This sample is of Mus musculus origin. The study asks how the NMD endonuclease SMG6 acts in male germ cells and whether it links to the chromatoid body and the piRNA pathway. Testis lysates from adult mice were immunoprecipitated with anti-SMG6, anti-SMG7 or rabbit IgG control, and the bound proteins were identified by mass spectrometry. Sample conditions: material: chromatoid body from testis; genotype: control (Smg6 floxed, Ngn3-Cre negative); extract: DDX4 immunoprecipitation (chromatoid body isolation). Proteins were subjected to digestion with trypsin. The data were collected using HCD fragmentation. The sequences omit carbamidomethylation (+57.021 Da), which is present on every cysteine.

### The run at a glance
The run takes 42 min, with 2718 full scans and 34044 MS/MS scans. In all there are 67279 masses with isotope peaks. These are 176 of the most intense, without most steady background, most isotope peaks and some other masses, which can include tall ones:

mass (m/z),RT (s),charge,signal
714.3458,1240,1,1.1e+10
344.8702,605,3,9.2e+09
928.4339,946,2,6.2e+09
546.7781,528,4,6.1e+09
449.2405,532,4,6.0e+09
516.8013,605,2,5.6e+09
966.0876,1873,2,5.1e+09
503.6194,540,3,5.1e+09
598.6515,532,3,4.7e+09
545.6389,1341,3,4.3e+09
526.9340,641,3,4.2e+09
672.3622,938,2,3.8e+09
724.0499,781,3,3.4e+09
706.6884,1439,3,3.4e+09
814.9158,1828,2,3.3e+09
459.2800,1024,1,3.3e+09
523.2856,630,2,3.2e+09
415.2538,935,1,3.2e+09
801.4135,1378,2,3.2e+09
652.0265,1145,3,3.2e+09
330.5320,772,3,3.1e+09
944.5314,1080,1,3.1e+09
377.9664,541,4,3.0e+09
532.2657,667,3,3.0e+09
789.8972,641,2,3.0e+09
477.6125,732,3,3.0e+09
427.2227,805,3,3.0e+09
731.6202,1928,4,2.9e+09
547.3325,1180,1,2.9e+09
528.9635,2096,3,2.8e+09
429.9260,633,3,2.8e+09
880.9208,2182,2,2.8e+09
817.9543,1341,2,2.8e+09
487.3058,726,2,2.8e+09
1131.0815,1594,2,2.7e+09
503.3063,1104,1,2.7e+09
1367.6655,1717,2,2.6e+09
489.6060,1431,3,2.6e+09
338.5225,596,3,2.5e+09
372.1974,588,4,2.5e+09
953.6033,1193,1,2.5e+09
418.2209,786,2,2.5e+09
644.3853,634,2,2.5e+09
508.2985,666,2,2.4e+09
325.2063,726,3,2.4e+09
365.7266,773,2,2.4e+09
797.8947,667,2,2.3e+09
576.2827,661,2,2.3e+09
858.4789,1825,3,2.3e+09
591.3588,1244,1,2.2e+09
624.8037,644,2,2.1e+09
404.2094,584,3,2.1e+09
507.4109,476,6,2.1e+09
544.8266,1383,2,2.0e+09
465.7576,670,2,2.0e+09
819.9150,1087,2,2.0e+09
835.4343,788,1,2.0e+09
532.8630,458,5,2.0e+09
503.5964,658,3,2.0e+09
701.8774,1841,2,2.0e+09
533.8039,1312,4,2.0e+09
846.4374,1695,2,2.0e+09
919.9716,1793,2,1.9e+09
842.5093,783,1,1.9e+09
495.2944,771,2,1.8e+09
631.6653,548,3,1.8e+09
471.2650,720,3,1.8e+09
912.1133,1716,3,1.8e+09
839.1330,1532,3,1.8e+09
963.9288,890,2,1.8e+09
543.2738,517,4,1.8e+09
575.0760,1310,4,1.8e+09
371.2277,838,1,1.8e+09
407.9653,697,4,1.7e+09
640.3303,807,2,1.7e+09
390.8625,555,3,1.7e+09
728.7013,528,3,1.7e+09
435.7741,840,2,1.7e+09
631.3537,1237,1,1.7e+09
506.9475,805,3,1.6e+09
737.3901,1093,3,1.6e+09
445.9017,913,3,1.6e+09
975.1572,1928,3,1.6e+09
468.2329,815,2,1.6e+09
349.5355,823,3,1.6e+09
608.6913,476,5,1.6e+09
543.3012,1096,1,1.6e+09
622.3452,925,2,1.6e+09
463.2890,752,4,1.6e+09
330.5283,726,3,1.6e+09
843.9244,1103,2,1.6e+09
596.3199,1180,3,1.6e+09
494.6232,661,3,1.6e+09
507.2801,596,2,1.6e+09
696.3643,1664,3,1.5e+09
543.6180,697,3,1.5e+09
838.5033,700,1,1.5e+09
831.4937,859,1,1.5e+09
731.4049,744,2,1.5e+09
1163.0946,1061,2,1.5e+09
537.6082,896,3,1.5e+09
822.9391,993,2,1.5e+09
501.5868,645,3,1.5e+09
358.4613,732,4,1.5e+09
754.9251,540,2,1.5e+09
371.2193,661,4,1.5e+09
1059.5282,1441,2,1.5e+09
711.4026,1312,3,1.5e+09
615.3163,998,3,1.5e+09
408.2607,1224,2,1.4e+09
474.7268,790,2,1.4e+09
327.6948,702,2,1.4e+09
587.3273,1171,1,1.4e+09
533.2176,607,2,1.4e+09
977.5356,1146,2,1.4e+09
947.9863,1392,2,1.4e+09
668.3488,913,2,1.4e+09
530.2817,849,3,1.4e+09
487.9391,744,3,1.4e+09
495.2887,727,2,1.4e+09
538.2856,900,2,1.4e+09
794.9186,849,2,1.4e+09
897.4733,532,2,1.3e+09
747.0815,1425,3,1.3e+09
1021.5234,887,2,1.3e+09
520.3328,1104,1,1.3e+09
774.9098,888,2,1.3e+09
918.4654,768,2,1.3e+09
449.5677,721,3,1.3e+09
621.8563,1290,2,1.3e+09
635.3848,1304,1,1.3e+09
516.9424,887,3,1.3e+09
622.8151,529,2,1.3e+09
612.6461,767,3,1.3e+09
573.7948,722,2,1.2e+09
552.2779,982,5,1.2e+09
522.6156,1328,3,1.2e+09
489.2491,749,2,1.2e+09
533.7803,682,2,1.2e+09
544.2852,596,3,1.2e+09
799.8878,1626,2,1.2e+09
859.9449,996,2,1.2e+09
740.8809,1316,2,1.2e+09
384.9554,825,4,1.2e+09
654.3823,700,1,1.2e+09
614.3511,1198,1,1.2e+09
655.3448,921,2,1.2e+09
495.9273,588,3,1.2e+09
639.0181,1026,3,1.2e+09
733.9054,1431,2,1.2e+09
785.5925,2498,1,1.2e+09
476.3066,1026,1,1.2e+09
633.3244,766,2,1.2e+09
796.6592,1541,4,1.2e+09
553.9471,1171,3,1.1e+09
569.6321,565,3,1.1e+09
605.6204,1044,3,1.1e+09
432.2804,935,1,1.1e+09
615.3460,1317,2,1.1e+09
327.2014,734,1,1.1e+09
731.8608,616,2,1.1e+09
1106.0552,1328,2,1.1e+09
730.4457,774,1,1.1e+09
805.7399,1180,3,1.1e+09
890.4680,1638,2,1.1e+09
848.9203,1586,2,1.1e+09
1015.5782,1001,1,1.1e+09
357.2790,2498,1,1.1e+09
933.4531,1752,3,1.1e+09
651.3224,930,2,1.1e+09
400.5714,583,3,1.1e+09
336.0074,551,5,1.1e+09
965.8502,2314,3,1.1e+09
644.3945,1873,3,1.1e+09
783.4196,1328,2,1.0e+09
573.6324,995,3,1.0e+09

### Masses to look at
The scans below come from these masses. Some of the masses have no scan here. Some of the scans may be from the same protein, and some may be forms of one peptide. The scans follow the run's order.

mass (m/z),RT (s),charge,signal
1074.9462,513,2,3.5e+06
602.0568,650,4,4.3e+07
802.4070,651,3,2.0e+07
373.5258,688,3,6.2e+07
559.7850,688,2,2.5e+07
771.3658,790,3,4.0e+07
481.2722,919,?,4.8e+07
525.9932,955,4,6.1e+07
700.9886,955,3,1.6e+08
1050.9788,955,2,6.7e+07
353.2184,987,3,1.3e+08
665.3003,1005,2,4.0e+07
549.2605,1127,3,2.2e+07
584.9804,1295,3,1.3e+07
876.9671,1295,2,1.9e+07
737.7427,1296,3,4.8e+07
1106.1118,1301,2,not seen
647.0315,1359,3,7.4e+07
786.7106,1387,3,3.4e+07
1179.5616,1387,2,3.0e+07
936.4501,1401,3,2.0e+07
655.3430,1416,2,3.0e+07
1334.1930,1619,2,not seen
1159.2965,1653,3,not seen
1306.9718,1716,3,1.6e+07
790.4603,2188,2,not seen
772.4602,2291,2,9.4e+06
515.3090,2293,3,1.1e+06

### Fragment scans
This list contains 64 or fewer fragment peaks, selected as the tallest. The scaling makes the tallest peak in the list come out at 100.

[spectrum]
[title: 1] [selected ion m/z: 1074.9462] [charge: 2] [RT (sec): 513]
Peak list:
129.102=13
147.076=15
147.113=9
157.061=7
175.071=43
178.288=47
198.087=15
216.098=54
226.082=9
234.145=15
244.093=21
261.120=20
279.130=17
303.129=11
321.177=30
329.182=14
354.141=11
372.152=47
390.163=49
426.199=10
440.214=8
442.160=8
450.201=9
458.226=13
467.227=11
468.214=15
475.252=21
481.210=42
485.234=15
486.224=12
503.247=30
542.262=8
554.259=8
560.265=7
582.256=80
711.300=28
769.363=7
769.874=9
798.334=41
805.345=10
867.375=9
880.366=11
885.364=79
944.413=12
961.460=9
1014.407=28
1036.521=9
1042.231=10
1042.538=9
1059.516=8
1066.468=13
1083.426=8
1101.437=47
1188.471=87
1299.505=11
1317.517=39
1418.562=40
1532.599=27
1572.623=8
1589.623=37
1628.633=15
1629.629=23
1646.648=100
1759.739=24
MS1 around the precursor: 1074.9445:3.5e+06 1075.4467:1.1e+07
ID: SSSQLGGNTESSESSETCSSK (near certain)
Explained peaks: {"147.11": "y1", "234.15": "y2", "321.18": "y3", "481.21": "y4", "582.26": "y5", "711.30": "y6", "798.33": "y7", "885.36": "y8", "1014.41": "y9", "1101.44": "y10", "1188.47": "y11", "1317.52": "y12", "1418.56": "y13", "1532.60": "y14", "1589.62": "y15", "1646.65": "y16", "1759.74": "y17", "880.37": "y17^2", "175.07": "b2", "390.16": "b4", "503.25": "b5", "560.27": "b6", "129.10": "y1-H2O", "1083.43": "y10-H2O", "1299.51": "y12-H2O", "1628.63": "y16-H2O", "1629.63": "y16-NH3", "157.06": "b2-H2O", "244.09": "b3-H2O", "372.15": "b4-H2O", "485.23": "b5-H2O", "486.22": "b5-NH3", "542.26": "b6-H2O", "147.08": "a2", "475.25": "a5", "198.09": "int(SQ-H2O)", "216.10": "int(SQ)", "303.13": "int(SSQ)", "329.18": "int(SQL)"}

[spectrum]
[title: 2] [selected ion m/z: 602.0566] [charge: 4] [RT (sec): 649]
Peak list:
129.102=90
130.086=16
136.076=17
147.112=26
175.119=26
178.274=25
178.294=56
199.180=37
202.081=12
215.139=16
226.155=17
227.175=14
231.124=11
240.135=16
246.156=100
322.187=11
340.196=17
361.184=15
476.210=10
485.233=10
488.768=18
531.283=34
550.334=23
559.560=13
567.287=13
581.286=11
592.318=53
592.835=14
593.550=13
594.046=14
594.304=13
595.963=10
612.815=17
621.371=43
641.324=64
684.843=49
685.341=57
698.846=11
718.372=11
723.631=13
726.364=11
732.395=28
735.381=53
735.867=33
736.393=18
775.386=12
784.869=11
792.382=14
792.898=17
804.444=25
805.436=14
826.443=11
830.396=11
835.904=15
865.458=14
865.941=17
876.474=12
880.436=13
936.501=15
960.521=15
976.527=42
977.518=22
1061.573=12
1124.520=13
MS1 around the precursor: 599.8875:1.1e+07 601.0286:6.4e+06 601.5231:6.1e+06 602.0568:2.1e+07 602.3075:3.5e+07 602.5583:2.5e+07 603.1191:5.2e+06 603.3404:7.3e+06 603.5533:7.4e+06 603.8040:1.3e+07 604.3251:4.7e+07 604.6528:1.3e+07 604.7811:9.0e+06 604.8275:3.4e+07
ID: KPNPLANSNTSGYSELKKDDAR (near certain)
Explained peaks: {"175.12": "y1", "246.16": "y2", "361.18": "y3", "476.21": "y4", "732.40": "y6", "531.28": "y9^2", "612.82": "y10^2", "641.32": "y11^2", "684.84": "y12^2", "792.38": "y14^2", "835.90": "y15^2", "226.16": "b2", "340.20": "b3", "550.33": "b5", "621.37": "b6", "936.50": "b9", "726.36": "y13-H2O^2", "322.19": "b3-H2O", "804.44": "b8-H2O", "136.08": "immonium Y", "685.34": "y12^2 M+1"}

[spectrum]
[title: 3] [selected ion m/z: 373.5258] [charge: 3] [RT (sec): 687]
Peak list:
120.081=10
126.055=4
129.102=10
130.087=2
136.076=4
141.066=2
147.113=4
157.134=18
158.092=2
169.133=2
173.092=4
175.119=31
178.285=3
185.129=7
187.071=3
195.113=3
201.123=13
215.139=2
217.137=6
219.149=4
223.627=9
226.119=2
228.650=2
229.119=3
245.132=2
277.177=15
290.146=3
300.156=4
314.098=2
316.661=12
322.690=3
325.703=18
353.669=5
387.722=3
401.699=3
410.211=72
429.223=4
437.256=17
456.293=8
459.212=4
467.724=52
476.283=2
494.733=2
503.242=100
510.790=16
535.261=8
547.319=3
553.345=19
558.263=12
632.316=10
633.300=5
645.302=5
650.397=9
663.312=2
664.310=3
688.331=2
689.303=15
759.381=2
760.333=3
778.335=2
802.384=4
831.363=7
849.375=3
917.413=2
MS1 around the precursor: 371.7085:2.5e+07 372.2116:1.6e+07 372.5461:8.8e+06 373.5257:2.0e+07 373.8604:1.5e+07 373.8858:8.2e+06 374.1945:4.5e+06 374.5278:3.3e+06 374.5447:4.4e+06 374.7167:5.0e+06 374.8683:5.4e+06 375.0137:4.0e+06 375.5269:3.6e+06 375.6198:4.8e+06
ID: LADLMERDR (near certain)
Explained peaks: {"175.12": "y1", "290.15": "y2", "223.63": "y3^2", "353.67": "y5^2", "410.21": "y6^2", "467.72": "y7^2", "503.24": "y8^2", "185.13": "b2", "300.16": "b3", "158.09": "y1-NH3", "429.22": "y3-NH3", "558.26": "y4-NH3", "689.30": "y5-NH3", "802.38": "y6-NH3", "401.70": "y6-NH3^2", "917.41": "y7-NH3", "459.21": "y7-NH3^2", "494.73": "y8-NH3^2", "157.13": "a2", "187.07": "int(AD)", "201.12": "int(DL-CO)", "217.14": "int(LM-CO)", "229.12": "int(DL)", "245.13": "int(LM)"}

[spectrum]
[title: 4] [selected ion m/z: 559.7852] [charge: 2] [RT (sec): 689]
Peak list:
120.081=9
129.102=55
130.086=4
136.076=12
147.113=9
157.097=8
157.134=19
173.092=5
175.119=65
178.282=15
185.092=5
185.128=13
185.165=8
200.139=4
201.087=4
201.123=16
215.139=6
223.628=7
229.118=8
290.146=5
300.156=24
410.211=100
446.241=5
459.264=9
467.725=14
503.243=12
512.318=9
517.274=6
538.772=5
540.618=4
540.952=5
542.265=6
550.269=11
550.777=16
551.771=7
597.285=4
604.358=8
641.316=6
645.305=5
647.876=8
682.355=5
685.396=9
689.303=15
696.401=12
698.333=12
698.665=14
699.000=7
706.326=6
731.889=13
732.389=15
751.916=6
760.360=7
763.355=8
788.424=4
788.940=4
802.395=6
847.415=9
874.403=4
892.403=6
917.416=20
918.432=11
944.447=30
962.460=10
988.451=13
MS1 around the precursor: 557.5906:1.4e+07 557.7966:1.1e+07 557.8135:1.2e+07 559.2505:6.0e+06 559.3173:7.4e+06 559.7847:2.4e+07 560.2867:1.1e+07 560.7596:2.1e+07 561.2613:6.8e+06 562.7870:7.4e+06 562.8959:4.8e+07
Same neutral mass as scan 3, in a different charge state and at about the same time. The peaks in common include that scan's b2, b3, y1, y2, y6^2, y7^2 and y8^2.
ID: LADLMERDR (near certain)
Explained peaks: {"175.12": "y1", "290.15": "y2", "706.33": "y5", "410.21": "y6^2", "467.73": "y7^2", "503.24": "y8^2", "185.13": "b2", "300.16": "b3", "944.45": "b8", "689.30": "y5-NH3", "802.40": "y6-NH3", "917.42": "y7-NH3", "988.45": "y8-NH3", "157.13": "a2", "550.78": "parent-H2O^2", "201.12": "int(DL-CO)", "229.12": "int(DL)"}

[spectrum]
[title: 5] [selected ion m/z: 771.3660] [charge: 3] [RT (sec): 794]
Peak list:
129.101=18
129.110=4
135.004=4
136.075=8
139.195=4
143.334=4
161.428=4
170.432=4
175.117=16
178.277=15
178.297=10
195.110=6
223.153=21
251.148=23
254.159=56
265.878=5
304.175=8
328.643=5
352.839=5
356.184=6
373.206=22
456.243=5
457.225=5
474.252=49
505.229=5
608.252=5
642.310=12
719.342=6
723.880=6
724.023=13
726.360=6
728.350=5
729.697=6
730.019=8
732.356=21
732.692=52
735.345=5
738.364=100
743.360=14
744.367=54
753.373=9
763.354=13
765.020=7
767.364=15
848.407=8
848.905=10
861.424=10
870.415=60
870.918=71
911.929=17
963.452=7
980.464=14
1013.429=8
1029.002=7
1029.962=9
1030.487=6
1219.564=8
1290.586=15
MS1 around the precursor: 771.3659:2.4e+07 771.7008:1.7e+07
ID: unknown

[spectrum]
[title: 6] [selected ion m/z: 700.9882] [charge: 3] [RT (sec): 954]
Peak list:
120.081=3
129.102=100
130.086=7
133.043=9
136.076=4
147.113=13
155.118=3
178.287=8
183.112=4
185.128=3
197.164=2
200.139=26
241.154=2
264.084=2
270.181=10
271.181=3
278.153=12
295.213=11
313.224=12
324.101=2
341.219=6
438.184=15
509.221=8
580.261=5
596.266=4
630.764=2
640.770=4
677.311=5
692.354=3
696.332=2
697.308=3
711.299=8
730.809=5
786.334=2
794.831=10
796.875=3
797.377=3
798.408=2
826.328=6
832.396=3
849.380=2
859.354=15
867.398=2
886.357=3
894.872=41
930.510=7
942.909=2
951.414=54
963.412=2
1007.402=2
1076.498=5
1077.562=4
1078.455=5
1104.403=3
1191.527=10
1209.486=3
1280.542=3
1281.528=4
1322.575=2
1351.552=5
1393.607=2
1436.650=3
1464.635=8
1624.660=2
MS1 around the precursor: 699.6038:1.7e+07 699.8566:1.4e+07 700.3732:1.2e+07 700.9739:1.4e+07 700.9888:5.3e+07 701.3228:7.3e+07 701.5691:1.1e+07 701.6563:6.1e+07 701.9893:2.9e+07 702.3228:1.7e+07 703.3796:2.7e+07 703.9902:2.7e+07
ID: AKLAEQAERYDDMAACMK (near certain)
Explained peaks: {"147.11": "y1", "278.15": "y2", "438.18": "y3", "509.22": "y4", "580.26": "y5", "711.30": "y6", "826.33": "y7", "630.76": "y10^2", "730.81": "y12^2", "794.83": "y13^2", "859.35": "y14^2", "894.87": "y15^2", "951.41": "y16^2", "677.31": "y17^3", "200.14": "b2", "313.22": "b3", "796.88": "b14^2", "832.40": "b15^2", "129.10": "y1-H2O", "130.09": "y1-NH3", "886.36": "y15-NH3^2", "942.91": "y16-NH3^2", "183.11": "b2-NH3", "295.21": "b3-H2O", "185.13": "int(LA)", "133.04": "immonium C(cam)", "136.08": "immonium Y", "797.38": "b14^2 M+1"}

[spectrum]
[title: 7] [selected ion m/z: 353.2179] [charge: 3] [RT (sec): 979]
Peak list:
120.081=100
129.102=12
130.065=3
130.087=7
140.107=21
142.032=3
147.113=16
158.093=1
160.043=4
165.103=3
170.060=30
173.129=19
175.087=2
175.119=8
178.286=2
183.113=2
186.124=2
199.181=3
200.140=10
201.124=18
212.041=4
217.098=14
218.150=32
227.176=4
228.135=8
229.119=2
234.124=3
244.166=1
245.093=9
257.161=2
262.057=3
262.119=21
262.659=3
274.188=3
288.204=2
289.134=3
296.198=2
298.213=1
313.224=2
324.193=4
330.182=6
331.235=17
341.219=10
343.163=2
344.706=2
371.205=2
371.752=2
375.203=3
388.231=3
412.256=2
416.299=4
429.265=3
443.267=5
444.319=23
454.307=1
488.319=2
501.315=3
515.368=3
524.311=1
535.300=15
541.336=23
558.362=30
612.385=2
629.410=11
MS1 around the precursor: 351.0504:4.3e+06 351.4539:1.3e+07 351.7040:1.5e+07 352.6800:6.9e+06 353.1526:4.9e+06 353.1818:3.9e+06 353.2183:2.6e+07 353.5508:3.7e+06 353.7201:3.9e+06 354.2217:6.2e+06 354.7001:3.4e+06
ID: SLDINVLRK (near certain)
Explained peaks: {"147.11": "y1", "416.30": "y3", "515.37": "y4", "629.41": "y5", "371.75": "y6^2", "429.27": "y7^2", "201.12": "b2", "129.10": "y1-H2O", "130.09": "y1-NH3", "200.14": "y3-NH3^2", "612.39": "y5-NH3", "183.11": "b2-H2O", "173.13": "a2"}

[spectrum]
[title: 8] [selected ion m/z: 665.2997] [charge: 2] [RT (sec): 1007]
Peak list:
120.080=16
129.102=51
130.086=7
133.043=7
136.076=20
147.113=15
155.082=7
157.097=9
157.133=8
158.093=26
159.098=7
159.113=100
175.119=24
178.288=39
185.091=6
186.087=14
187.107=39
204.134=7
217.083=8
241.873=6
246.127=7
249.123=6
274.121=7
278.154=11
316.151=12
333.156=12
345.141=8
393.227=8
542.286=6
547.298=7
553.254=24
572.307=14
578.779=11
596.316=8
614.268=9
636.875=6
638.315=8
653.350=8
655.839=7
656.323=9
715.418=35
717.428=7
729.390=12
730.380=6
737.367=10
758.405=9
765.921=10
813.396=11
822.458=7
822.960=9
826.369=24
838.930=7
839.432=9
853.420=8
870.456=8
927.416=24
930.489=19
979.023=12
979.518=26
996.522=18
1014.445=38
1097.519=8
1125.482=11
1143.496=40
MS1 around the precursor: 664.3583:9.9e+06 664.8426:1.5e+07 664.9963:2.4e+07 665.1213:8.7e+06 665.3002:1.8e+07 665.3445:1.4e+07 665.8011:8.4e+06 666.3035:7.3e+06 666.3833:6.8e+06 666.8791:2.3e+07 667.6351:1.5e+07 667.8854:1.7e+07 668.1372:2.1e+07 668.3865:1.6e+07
ID: SVESTCLCFAR (near certain)
Explained peaks: {"175.12": "y1", "393.23": "y3", "553.25": "y4", "826.37": "y6", "927.42": "y7", "1014.45": "y8", "1143.50": "y9", "187.11": "b2", "316.15": "b3", "158.09": "y1-NH3", "1125.48": "y9-H2O", "159.11": "a2", "120.08": "immonium F", "133.04": "immonium C(cam)", "159.10": "y1-NH3 M+1"}

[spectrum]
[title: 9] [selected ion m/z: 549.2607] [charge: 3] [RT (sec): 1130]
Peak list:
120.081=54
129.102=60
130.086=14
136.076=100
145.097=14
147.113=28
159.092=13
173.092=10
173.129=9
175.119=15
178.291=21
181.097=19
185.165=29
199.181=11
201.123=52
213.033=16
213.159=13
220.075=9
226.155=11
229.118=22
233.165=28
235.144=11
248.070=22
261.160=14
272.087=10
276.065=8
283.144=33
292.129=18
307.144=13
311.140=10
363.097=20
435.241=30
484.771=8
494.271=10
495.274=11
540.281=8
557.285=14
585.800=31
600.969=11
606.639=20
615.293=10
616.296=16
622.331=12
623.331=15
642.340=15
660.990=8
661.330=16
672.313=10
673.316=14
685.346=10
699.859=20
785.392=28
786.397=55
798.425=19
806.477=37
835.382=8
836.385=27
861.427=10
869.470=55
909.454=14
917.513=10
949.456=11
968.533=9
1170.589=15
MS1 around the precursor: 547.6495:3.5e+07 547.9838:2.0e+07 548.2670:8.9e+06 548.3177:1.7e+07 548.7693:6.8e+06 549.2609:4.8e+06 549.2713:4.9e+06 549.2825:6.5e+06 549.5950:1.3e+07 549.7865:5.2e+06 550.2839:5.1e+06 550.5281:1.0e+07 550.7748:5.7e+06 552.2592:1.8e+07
ID: SCDISDVALQHLCK (near certain)
Explained peaks: {"147.11": "y1", "307.14": "y2", "557.29": "y4", "685.35": "y5", "798.43": "y6", "869.47": "y7", "435.24": "y7^2", "968.53": "y8", "484.77": "y8^2", "1170.59": "y10", "585.80": "y10^2", "642.34": "y11^2", "699.86": "y12^2", "248.07": "b2", "363.10": "b3", "129.10": "y1-H2O", "130.09": "y1-NH3", "220.08": "a2"}

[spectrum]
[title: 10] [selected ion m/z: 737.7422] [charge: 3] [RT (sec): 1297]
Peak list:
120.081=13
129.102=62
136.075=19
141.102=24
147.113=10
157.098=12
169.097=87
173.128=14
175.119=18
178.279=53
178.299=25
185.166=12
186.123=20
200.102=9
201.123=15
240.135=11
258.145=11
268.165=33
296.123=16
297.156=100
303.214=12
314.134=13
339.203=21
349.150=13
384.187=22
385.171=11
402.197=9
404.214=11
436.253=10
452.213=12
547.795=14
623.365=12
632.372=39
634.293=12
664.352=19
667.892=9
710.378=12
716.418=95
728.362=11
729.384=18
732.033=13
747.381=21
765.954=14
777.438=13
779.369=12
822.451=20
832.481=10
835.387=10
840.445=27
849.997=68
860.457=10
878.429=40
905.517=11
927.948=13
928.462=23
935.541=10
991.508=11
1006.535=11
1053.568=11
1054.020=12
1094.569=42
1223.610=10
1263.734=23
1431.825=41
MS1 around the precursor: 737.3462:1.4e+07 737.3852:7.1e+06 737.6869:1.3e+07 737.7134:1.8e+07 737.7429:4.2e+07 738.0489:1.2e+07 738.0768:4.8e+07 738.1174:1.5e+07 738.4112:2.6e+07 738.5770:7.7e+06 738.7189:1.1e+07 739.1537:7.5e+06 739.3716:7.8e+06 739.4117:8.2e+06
ID: [Acetyl]-SSPAQPAVPAPLADLKIQHTK (very likely)
Explained peaks: {"147.11": "y1", "1263.73": "y11", "632.37": "y11^2", "667.89": "y12^2", "1431.83": "y13", "716.42": "y13^2", "765.95": "y14^2", "850.00": "y16^2", "314.13": "b3", "385.17": "b4", "129.10": "y1-H2O", "623.37": "y11-H2O^2", "905.52": "y17-NH3^2", "296.12": "b3-H2O", "268.17": "int(PAV)", "297.16": "int(PAQ)", "339.20": "int(AVPA)", "384.19": "int(SPAQ)", "436.25": "int(PAVPA)"}

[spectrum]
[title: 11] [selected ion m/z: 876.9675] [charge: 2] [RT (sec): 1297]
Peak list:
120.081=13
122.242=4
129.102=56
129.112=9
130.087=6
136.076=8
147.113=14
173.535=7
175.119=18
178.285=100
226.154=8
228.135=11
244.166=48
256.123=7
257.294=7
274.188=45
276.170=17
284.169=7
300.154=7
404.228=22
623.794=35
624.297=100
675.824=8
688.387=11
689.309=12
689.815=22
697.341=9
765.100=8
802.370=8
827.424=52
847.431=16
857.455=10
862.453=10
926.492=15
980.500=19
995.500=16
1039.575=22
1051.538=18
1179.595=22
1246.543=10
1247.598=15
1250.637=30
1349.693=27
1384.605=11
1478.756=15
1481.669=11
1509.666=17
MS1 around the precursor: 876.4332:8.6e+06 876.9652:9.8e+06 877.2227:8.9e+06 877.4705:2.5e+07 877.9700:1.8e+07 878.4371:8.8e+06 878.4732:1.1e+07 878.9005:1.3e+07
ID: FKQVAQAYEVLSDVR (near certain)
Explained peaks: {"175.12": "y1", "274.19": "y2", "980.50": "y8", "1051.54": "y9", "1179.60": "y10", "1250.64": "y11", "1349.69": "y12", "276.17": "b2", "404.23": "b3", "120.08": "immonium F", "129.11": "immonium R", "136.08": "immonium Y"}

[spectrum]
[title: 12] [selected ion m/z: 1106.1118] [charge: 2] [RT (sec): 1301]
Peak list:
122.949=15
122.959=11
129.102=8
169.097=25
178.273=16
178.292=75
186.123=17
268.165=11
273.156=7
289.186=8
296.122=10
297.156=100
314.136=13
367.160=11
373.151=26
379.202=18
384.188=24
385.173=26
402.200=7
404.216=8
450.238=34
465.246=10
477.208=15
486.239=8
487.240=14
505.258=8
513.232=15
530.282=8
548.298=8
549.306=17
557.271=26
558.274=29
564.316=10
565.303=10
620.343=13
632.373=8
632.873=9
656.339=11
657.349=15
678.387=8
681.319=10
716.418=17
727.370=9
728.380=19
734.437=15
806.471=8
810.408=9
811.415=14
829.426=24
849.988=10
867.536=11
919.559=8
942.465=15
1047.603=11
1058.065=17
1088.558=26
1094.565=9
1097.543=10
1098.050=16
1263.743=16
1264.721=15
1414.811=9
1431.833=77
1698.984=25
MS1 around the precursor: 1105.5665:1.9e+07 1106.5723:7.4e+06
Same neutral mass as scan 10, in a different charge state and at about the same time. Recurring here: that scan's b3, b4, y11, y11^2, y13 and y13^2.
ID: [Acetyl]-SSPAQPAVPAPLADLKIQHTK (very likely)
Explained peaks: {"867.54": "y7", "1263.74": "y11", "632.37": "y11^2", "1431.83": "y13", "716.42": "y13^2", "1698.98": "y16", "314.14": "b3", "385.17": "b4", "513.23": "b5", "681.32": "b7", "849.99": "b17^2", "129.10": "y1-H2O", "1414.81": "y13-NH3", "296.12": "b3-H2O", "367.16": "b4-H2O", "268.17": "int(PAV)", "297.16": "int(PAQ)", "384.19": "int(SPAQ)", "465.25": "int(PAQPA)", "564.32": "int(PAQPAV)", "632.87": "y11^2 M+1"}

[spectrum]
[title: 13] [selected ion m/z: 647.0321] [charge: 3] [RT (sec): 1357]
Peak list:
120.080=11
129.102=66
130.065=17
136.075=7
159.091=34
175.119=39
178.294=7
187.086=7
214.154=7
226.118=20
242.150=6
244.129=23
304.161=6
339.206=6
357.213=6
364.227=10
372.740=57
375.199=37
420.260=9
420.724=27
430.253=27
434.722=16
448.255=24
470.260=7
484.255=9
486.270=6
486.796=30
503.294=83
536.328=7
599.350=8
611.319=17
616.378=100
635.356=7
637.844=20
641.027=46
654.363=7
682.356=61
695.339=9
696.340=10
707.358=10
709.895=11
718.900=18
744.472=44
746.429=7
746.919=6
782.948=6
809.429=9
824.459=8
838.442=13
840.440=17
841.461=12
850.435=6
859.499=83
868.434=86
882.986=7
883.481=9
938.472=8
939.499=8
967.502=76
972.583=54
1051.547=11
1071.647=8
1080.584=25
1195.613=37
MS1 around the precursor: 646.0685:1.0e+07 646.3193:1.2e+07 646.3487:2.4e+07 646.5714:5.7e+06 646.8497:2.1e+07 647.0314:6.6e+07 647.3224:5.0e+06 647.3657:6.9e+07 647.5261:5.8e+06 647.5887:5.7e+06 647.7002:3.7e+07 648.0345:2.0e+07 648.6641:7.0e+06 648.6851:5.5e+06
ID: unassigned

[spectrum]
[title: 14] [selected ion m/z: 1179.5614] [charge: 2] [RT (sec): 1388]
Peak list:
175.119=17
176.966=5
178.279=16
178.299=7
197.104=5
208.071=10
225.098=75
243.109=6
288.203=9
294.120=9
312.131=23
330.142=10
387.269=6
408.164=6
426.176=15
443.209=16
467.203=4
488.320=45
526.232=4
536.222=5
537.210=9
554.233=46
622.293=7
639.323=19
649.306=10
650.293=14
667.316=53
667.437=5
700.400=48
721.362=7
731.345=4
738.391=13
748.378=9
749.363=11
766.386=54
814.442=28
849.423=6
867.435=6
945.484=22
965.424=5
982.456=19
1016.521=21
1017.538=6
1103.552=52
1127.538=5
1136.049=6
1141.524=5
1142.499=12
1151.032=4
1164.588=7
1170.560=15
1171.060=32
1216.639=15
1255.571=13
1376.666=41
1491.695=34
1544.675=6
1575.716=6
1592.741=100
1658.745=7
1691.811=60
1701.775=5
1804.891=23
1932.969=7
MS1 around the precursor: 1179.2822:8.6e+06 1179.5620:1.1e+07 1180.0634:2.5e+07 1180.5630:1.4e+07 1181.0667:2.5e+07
ID: SHSNQLVTDCISAMNPDTVLR (near certain)
Explained peaks: {"175.12": "y1", "288.20": "y2", "387.27": "y3", "488.32": "y4", "700.40": "y6", "814.44": "y7", "945.48": "y8", "1016.52": "y9", "1103.55": "y10", "1216.64": "y11", "1376.67": "y12", "1491.70": "y13", "1592.74": "y14", "1691.81": "y15", "1804.89": "y16", "1932.97": "y17", "1136.05": "y20^2", "225.10": "b2", "312.13": "b3", "426.18": "b4", "554.23": "b5", "667.32": "b6", "766.39": "b7", "867.44": "b8", "982.46": "b9", "1142.50": "b10", "1255.57": "b11", "1544.68": "b14", "1575.72": "y14-NH3", "1127.54": "y20-NH3^2", "294.12": "b3-H2O", "408.16": "b4-H2O", "536.22": "b5-H2O", "537.21": "b5-NH3", "649.31": "b6-H2O", "650.29": "b6-NH3", "748.38": "b7-H2O", "749.36": "b7-NH3", "849.42": "b8-H2O", "965.42": "b9-NH3", "197.10": "a2", "639.32": "a6", "738.39": "a7", "1170.56": "parent-H2O^2", "1171.06": "parent-NH3^2", "243.11": "int(NQ)", "330.14": "int(SNQ)", "467.20": "int(HSNQ)"}

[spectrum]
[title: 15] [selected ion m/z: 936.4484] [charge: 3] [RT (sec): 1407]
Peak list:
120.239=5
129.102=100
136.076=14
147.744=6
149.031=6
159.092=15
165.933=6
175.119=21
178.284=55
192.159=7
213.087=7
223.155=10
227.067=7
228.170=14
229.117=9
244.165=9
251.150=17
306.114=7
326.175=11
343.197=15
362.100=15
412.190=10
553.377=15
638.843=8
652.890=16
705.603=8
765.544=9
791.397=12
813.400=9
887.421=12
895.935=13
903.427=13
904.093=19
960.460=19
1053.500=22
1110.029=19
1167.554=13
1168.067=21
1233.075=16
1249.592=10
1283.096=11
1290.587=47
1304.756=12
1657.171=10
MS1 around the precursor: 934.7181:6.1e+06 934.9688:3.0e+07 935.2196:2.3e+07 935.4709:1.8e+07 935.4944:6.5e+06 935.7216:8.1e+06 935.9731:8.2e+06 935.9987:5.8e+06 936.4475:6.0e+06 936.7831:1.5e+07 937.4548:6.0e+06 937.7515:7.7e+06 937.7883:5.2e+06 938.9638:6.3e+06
ID: VKDMDLWEQQEEERITTMQLER (very likely)
Explained peaks: {"175.12": "y1", "638.84": "y10^2", "895.94": "y14^2", "960.46": "y15^2", "1053.50": "y16^2", "1167.55": "y18^2", "1233.08": "y19^2", "1290.59": "y20^2", "903.43": "y21^3", "228.17": "b2", "343.20": "b3", "887.42": "y14-NH3^2", "326.18": "b3-NH3", "362.10": "int(DMD)", "159.09": "immonium W"}

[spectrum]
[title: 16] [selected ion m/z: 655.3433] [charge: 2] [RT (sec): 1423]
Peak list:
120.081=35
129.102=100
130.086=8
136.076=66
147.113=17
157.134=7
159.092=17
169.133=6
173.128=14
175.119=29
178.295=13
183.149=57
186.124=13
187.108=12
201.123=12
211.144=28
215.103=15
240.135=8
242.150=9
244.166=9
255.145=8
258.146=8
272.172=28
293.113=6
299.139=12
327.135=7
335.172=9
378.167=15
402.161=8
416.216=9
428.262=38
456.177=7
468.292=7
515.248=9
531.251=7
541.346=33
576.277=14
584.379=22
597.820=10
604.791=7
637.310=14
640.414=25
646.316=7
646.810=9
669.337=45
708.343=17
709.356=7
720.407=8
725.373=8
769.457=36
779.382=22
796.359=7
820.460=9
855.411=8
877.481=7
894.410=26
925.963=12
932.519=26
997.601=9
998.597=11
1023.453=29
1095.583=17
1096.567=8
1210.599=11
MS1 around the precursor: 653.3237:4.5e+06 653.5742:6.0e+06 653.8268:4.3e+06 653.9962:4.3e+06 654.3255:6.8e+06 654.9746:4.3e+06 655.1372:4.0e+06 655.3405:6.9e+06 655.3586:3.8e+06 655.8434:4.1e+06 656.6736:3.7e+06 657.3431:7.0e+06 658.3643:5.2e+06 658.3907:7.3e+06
ID: VDYYEVLGVPR (near certain)
Explained peaks: {"175.12": "y1", "272.17": "y2", "428.26": "y4", "541.35": "y5", "640.41": "y6", "769.46": "y7", "932.52": "y8", "1095.58": "y9", "215.10": "b2", "378.17": "b3", "255.15": "y2-NH3", "187.11": "a2", "456.18": "int(YYE)", "136.08": "immonium Y"}

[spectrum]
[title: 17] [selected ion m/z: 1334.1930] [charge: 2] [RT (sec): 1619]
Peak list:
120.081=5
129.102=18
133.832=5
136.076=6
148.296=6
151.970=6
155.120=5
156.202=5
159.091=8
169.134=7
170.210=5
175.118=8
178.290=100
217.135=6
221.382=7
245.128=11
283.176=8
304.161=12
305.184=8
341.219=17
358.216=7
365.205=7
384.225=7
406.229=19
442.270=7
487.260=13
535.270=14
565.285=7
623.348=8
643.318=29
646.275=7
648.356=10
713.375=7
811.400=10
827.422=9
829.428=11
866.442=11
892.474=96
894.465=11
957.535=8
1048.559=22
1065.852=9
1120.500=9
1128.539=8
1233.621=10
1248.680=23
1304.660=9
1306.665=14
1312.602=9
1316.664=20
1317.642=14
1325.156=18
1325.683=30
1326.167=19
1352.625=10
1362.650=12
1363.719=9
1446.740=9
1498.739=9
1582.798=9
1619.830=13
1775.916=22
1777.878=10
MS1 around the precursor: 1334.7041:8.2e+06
ID: KVVDNTTAKEFADSLGVPFLETSAK (very likely)
Explained peaks: {"305.18": "y3", "406.23": "y4", "535.27": "y5", "648.36": "y6", "892.47": "y8", "1048.56": "y10", "1248.68": "y12", "1363.72": "y13", "442.27": "b4", "829.43": "b8", "957.54": "b9", "1304.66": "b12", "1619.83": "b15", "1775.92": "b17", "129.10": "y1-H2O", "1325.68": "parent-NH3^2", "120.08": "immonium F"}

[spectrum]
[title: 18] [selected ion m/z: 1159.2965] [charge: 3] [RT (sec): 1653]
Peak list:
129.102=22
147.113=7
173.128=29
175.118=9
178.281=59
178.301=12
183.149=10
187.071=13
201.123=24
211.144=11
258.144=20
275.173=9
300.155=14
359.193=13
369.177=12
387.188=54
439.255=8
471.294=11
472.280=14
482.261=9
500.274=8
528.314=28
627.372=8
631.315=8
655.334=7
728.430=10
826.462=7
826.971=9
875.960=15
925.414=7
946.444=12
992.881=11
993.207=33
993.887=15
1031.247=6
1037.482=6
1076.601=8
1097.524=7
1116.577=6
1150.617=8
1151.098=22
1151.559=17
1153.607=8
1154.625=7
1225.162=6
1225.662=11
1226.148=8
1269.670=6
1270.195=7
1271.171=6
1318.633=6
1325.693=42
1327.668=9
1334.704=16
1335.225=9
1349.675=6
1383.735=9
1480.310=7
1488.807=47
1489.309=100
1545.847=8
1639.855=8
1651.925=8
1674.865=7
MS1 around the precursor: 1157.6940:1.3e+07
ID: SLGEIPIVESEIKKEAGELKPEEEITVGPVQK (very likely)
Explained peaks: {"147.11": "y1", "275.17": "y2", "471.29": "y4", "528.31": "y5", "627.37": "y6", "728.43": "y7", "1325.69": "y12", "1269.67": "y23^2", "1383.74": "y25^2", "1488.81": "y27^2", "201.12": "b2", "258.14": "b3", "387.19": "b4", "500.27": "b5", "826.97": "b15^2", "129.10": "y1-H2O", "1480.31": "y27-NH3^2", "369.18": "b4-H2O", "482.26": "b5-H2O", "173.13": "a2", "359.19": "a4", "472.28": "a5", "1153.61": "parent-NH3^3", "300.16": "int(LGE)", "439.26": "int(PIVE)", "655.33": "int(PIVESE)", "1489.31": "y27^2 M+1"}

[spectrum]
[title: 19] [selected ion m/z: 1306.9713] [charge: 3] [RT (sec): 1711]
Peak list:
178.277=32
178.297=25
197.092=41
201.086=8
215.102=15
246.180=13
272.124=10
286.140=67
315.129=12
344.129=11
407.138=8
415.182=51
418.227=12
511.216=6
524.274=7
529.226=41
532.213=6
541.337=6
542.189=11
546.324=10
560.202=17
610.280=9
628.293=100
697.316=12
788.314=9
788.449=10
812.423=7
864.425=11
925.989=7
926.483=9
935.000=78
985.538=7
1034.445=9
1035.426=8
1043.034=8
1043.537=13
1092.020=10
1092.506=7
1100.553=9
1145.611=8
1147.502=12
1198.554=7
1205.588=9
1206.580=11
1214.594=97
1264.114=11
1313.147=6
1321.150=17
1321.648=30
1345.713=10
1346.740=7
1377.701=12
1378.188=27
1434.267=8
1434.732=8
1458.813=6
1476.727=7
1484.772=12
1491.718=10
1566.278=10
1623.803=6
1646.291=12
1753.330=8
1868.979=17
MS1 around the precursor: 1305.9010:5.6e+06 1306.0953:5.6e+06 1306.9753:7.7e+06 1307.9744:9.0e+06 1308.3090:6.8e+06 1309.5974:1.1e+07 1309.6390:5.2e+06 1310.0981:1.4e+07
ID: [Acetyl]-TAAENVCYTLINVPMDSEPPSEISLKNDLEKGDVK (near certain)
Explained peaks: {"246.18": "y2", "418.23": "y4", "546.32": "y5", "788.45": "y7", "1145.61": "y10", "1345.71": "y12", "1458.81": "y13", "1868.98": "y17", "935.00": "y17^2", "1043.03": "y19^2", "1100.55": "y20^2", "1214.59": "y22^2", "1264.11": "y23^2", "1321.15": "y24^2", "1377.70": "y25^2", "1484.77": "y27^2", "1566.28": "y28^2", "1646.29": "y29^2", "215.10": "b2", "286.14": "b3", "415.18": "b4", "529.23": "b5", "628.29": "b6", "788.31": "b7", "1491.72": "b13", "925.99": "y17-H2O^2", "926.48": "y17-NH3^2", "1092.02": "y20-NH3^2", "1205.59": "y22-H2O^2", "197.09": "b2-H2O", "511.22": "b5-H2O", "610.28": "b6-H2O", "1035.43": "b9-NH3", "1147.50": "b10-H2O", "201.09": "int(AE)", "272.12": "int(AAE)", "315.13": "int(AEN)", "344.13": "int(PMD)", "560.20": "int(PMDSE)", "1043.54": "y19^2 M+1", "1321.65": "y24^2 M+1"}

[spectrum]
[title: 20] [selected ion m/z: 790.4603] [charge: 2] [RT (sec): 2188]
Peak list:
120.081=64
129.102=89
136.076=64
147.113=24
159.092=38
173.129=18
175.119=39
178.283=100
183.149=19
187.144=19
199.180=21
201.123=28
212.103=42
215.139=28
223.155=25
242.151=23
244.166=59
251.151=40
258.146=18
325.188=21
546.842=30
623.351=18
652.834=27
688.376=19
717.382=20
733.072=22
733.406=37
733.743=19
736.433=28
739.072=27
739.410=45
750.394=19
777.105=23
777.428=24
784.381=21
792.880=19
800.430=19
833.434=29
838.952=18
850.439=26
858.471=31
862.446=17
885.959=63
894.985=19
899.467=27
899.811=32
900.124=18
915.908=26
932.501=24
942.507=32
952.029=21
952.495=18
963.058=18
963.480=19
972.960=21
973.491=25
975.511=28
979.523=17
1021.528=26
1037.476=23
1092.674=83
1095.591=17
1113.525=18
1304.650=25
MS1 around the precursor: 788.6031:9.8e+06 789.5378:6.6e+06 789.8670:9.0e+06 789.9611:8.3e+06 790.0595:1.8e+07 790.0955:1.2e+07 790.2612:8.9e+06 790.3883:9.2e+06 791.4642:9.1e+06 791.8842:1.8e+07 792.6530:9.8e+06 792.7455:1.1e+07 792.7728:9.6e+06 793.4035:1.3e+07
ID: unassigned

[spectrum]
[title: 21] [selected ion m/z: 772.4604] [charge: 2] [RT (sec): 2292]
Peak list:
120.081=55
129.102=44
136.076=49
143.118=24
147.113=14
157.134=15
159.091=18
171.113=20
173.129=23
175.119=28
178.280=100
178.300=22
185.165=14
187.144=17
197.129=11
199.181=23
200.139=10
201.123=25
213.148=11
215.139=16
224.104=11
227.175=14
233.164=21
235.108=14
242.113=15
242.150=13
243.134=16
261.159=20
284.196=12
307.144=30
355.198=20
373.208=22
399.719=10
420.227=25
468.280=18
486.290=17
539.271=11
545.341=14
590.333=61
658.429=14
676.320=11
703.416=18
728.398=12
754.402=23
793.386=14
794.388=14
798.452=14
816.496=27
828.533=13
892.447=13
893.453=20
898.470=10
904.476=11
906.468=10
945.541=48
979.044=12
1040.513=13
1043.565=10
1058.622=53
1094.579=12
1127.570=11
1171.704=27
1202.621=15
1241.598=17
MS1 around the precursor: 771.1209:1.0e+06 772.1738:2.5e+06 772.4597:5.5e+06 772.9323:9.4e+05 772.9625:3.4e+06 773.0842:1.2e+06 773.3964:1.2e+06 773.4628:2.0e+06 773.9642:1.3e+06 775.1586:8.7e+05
ID: ATSLLLEILGLLCK (near certain)
Explained peaks: {"147.11": "y1", "307.14": "y2", "420.23": "y3", "590.33": "y5", "703.42": "y6", "816.50": "y7", "945.54": "y8", "1058.62": "y9", "1171.70": "y10", "373.21": "b4", "486.29": "b5", "129.10": "y1-H2O", "242.11": "b3-H2O", "355.20": "b4-H2O", "468.28": "b5-H2O", "284.20": "int(ILG)"}

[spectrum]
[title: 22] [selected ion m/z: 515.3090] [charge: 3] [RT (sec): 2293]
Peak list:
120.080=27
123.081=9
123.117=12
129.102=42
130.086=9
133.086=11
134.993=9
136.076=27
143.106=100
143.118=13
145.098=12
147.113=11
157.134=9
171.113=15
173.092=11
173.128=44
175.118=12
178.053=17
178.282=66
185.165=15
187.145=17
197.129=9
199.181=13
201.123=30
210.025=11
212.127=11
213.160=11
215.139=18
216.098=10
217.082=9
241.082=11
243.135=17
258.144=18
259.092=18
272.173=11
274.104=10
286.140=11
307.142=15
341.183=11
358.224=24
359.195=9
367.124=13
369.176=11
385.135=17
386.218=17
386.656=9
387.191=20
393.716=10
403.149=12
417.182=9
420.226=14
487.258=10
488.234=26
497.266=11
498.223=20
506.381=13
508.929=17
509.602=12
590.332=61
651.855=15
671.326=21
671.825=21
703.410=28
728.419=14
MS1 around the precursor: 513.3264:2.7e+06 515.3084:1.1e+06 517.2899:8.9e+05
Same neutral mass as scan 21, at another charge and at about the same time. The peaks in common include that scan's y1, y2, y3, y5 and y6.
ID: ATSLLLEILGLLCK (very likely)
Explained peaks: {"147.11": "y1", "307.14": "y2", "420.23": "y3", "590.33": "y5", "703.41": "y6", "173.09": "b2", "728.42": "b7", "129.10": "y1-H2O", "130.09": "y1-NH3", "145.10": "a2"}

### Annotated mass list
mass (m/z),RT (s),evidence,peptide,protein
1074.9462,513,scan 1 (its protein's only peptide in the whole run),SSSQLGGNTESSESSETCSSK,Cnot10 (rests on one peptide)
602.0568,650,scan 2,KPNPLANSNTSGYSELKKDDAR,Trip12
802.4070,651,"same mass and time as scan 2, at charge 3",KPNPLANSNTSGYSELKKDDAR,Trip12
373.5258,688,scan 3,LADLMERDR,Aldh1a1 (or a close relative)
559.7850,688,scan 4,LADLMERDR,Aldh1a1 (or a close relative)
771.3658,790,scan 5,unknown,-
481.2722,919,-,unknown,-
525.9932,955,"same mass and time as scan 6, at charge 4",AKLAEQAERYDDMAACMK,Ywhaz
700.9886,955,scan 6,AKLAEQAERYDDMAACMK,Ywhaz
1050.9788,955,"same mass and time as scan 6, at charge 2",AKLAEQAERYDDMAACMK,Ywhaz
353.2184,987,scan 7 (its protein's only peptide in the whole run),SLDINVLRK,Smap2 (rests on one peptide)
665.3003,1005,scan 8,SVESTCLCFAR,Trip12
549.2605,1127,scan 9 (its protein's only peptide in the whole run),SCDISDVALQHLCK,Amn1 (rests on one peptide)
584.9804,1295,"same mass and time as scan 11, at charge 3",FKQVAQAYEVLSDVR,Dnajb3
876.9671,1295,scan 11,FKQVAQAYEVLSDVR,Dnajb3
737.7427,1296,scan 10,[Acetyl]-SSPAQPAVPAPLADLKIQHTK,Aldh1a1
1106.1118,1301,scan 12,[Acetyl]-SSPAQPAVPAPLADLKIQHTK,Aldh1a1
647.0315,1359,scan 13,unknown,-
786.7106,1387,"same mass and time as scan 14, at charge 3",SHSNQLVTDCISAMNPDTVLR,Bpnt1
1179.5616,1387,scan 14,SHSNQLVTDCISAMNPDTVLR,Bpnt1
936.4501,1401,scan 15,VKDMDLWEQQEEERITTMQLER,Eif3a
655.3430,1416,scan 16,VDYYEVLGVPR,Dnajb3
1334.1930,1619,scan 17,KVVDNTTAKEFADSLGVPFLETSAK,Rab1b
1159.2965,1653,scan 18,SLGEIPIVESEIKKEAGELKPEEEITVGPVQK,Copb1
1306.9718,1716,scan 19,[Acetyl]-TAAENVCYTLINVPMDSEPPSEISLKNDLEKGDVK,Copb1
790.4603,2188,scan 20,unknown,-
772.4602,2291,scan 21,ATSLLLEILGLLCK,Eif4g1
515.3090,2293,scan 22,ATSLLLEILGLLCK,Eif4g1

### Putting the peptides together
- Scans 2 and 8: 2 peptides of E3 ubiquitin-protein ligase TRIP12 (Trip12, G5E870). These scans cover residues 624-634 and 832-853 of its 2025 residues.
- Scans 3, 4, 10 and 12: 2 peptides of Aldehyde dehydrogenase 1A1 (Aldh1a1, P24549). These scans cover residues 2-22 and 92-100 of its 501 residues. 1 of the peptides could also come from a close relative.
- Scans 11 and 16: 2 peptides of DnaJ homolog subfamily B member 3 (Dnajb3, O35723). These scans cover residues 2-12 and 46-60 of its 242 residues.
- Scans 18 and 19: 2 peptides of Coatomer subunit beta (Copb1, Q9JIF7). These scans cover residues 2-36 and 482-513 of its 953 residues.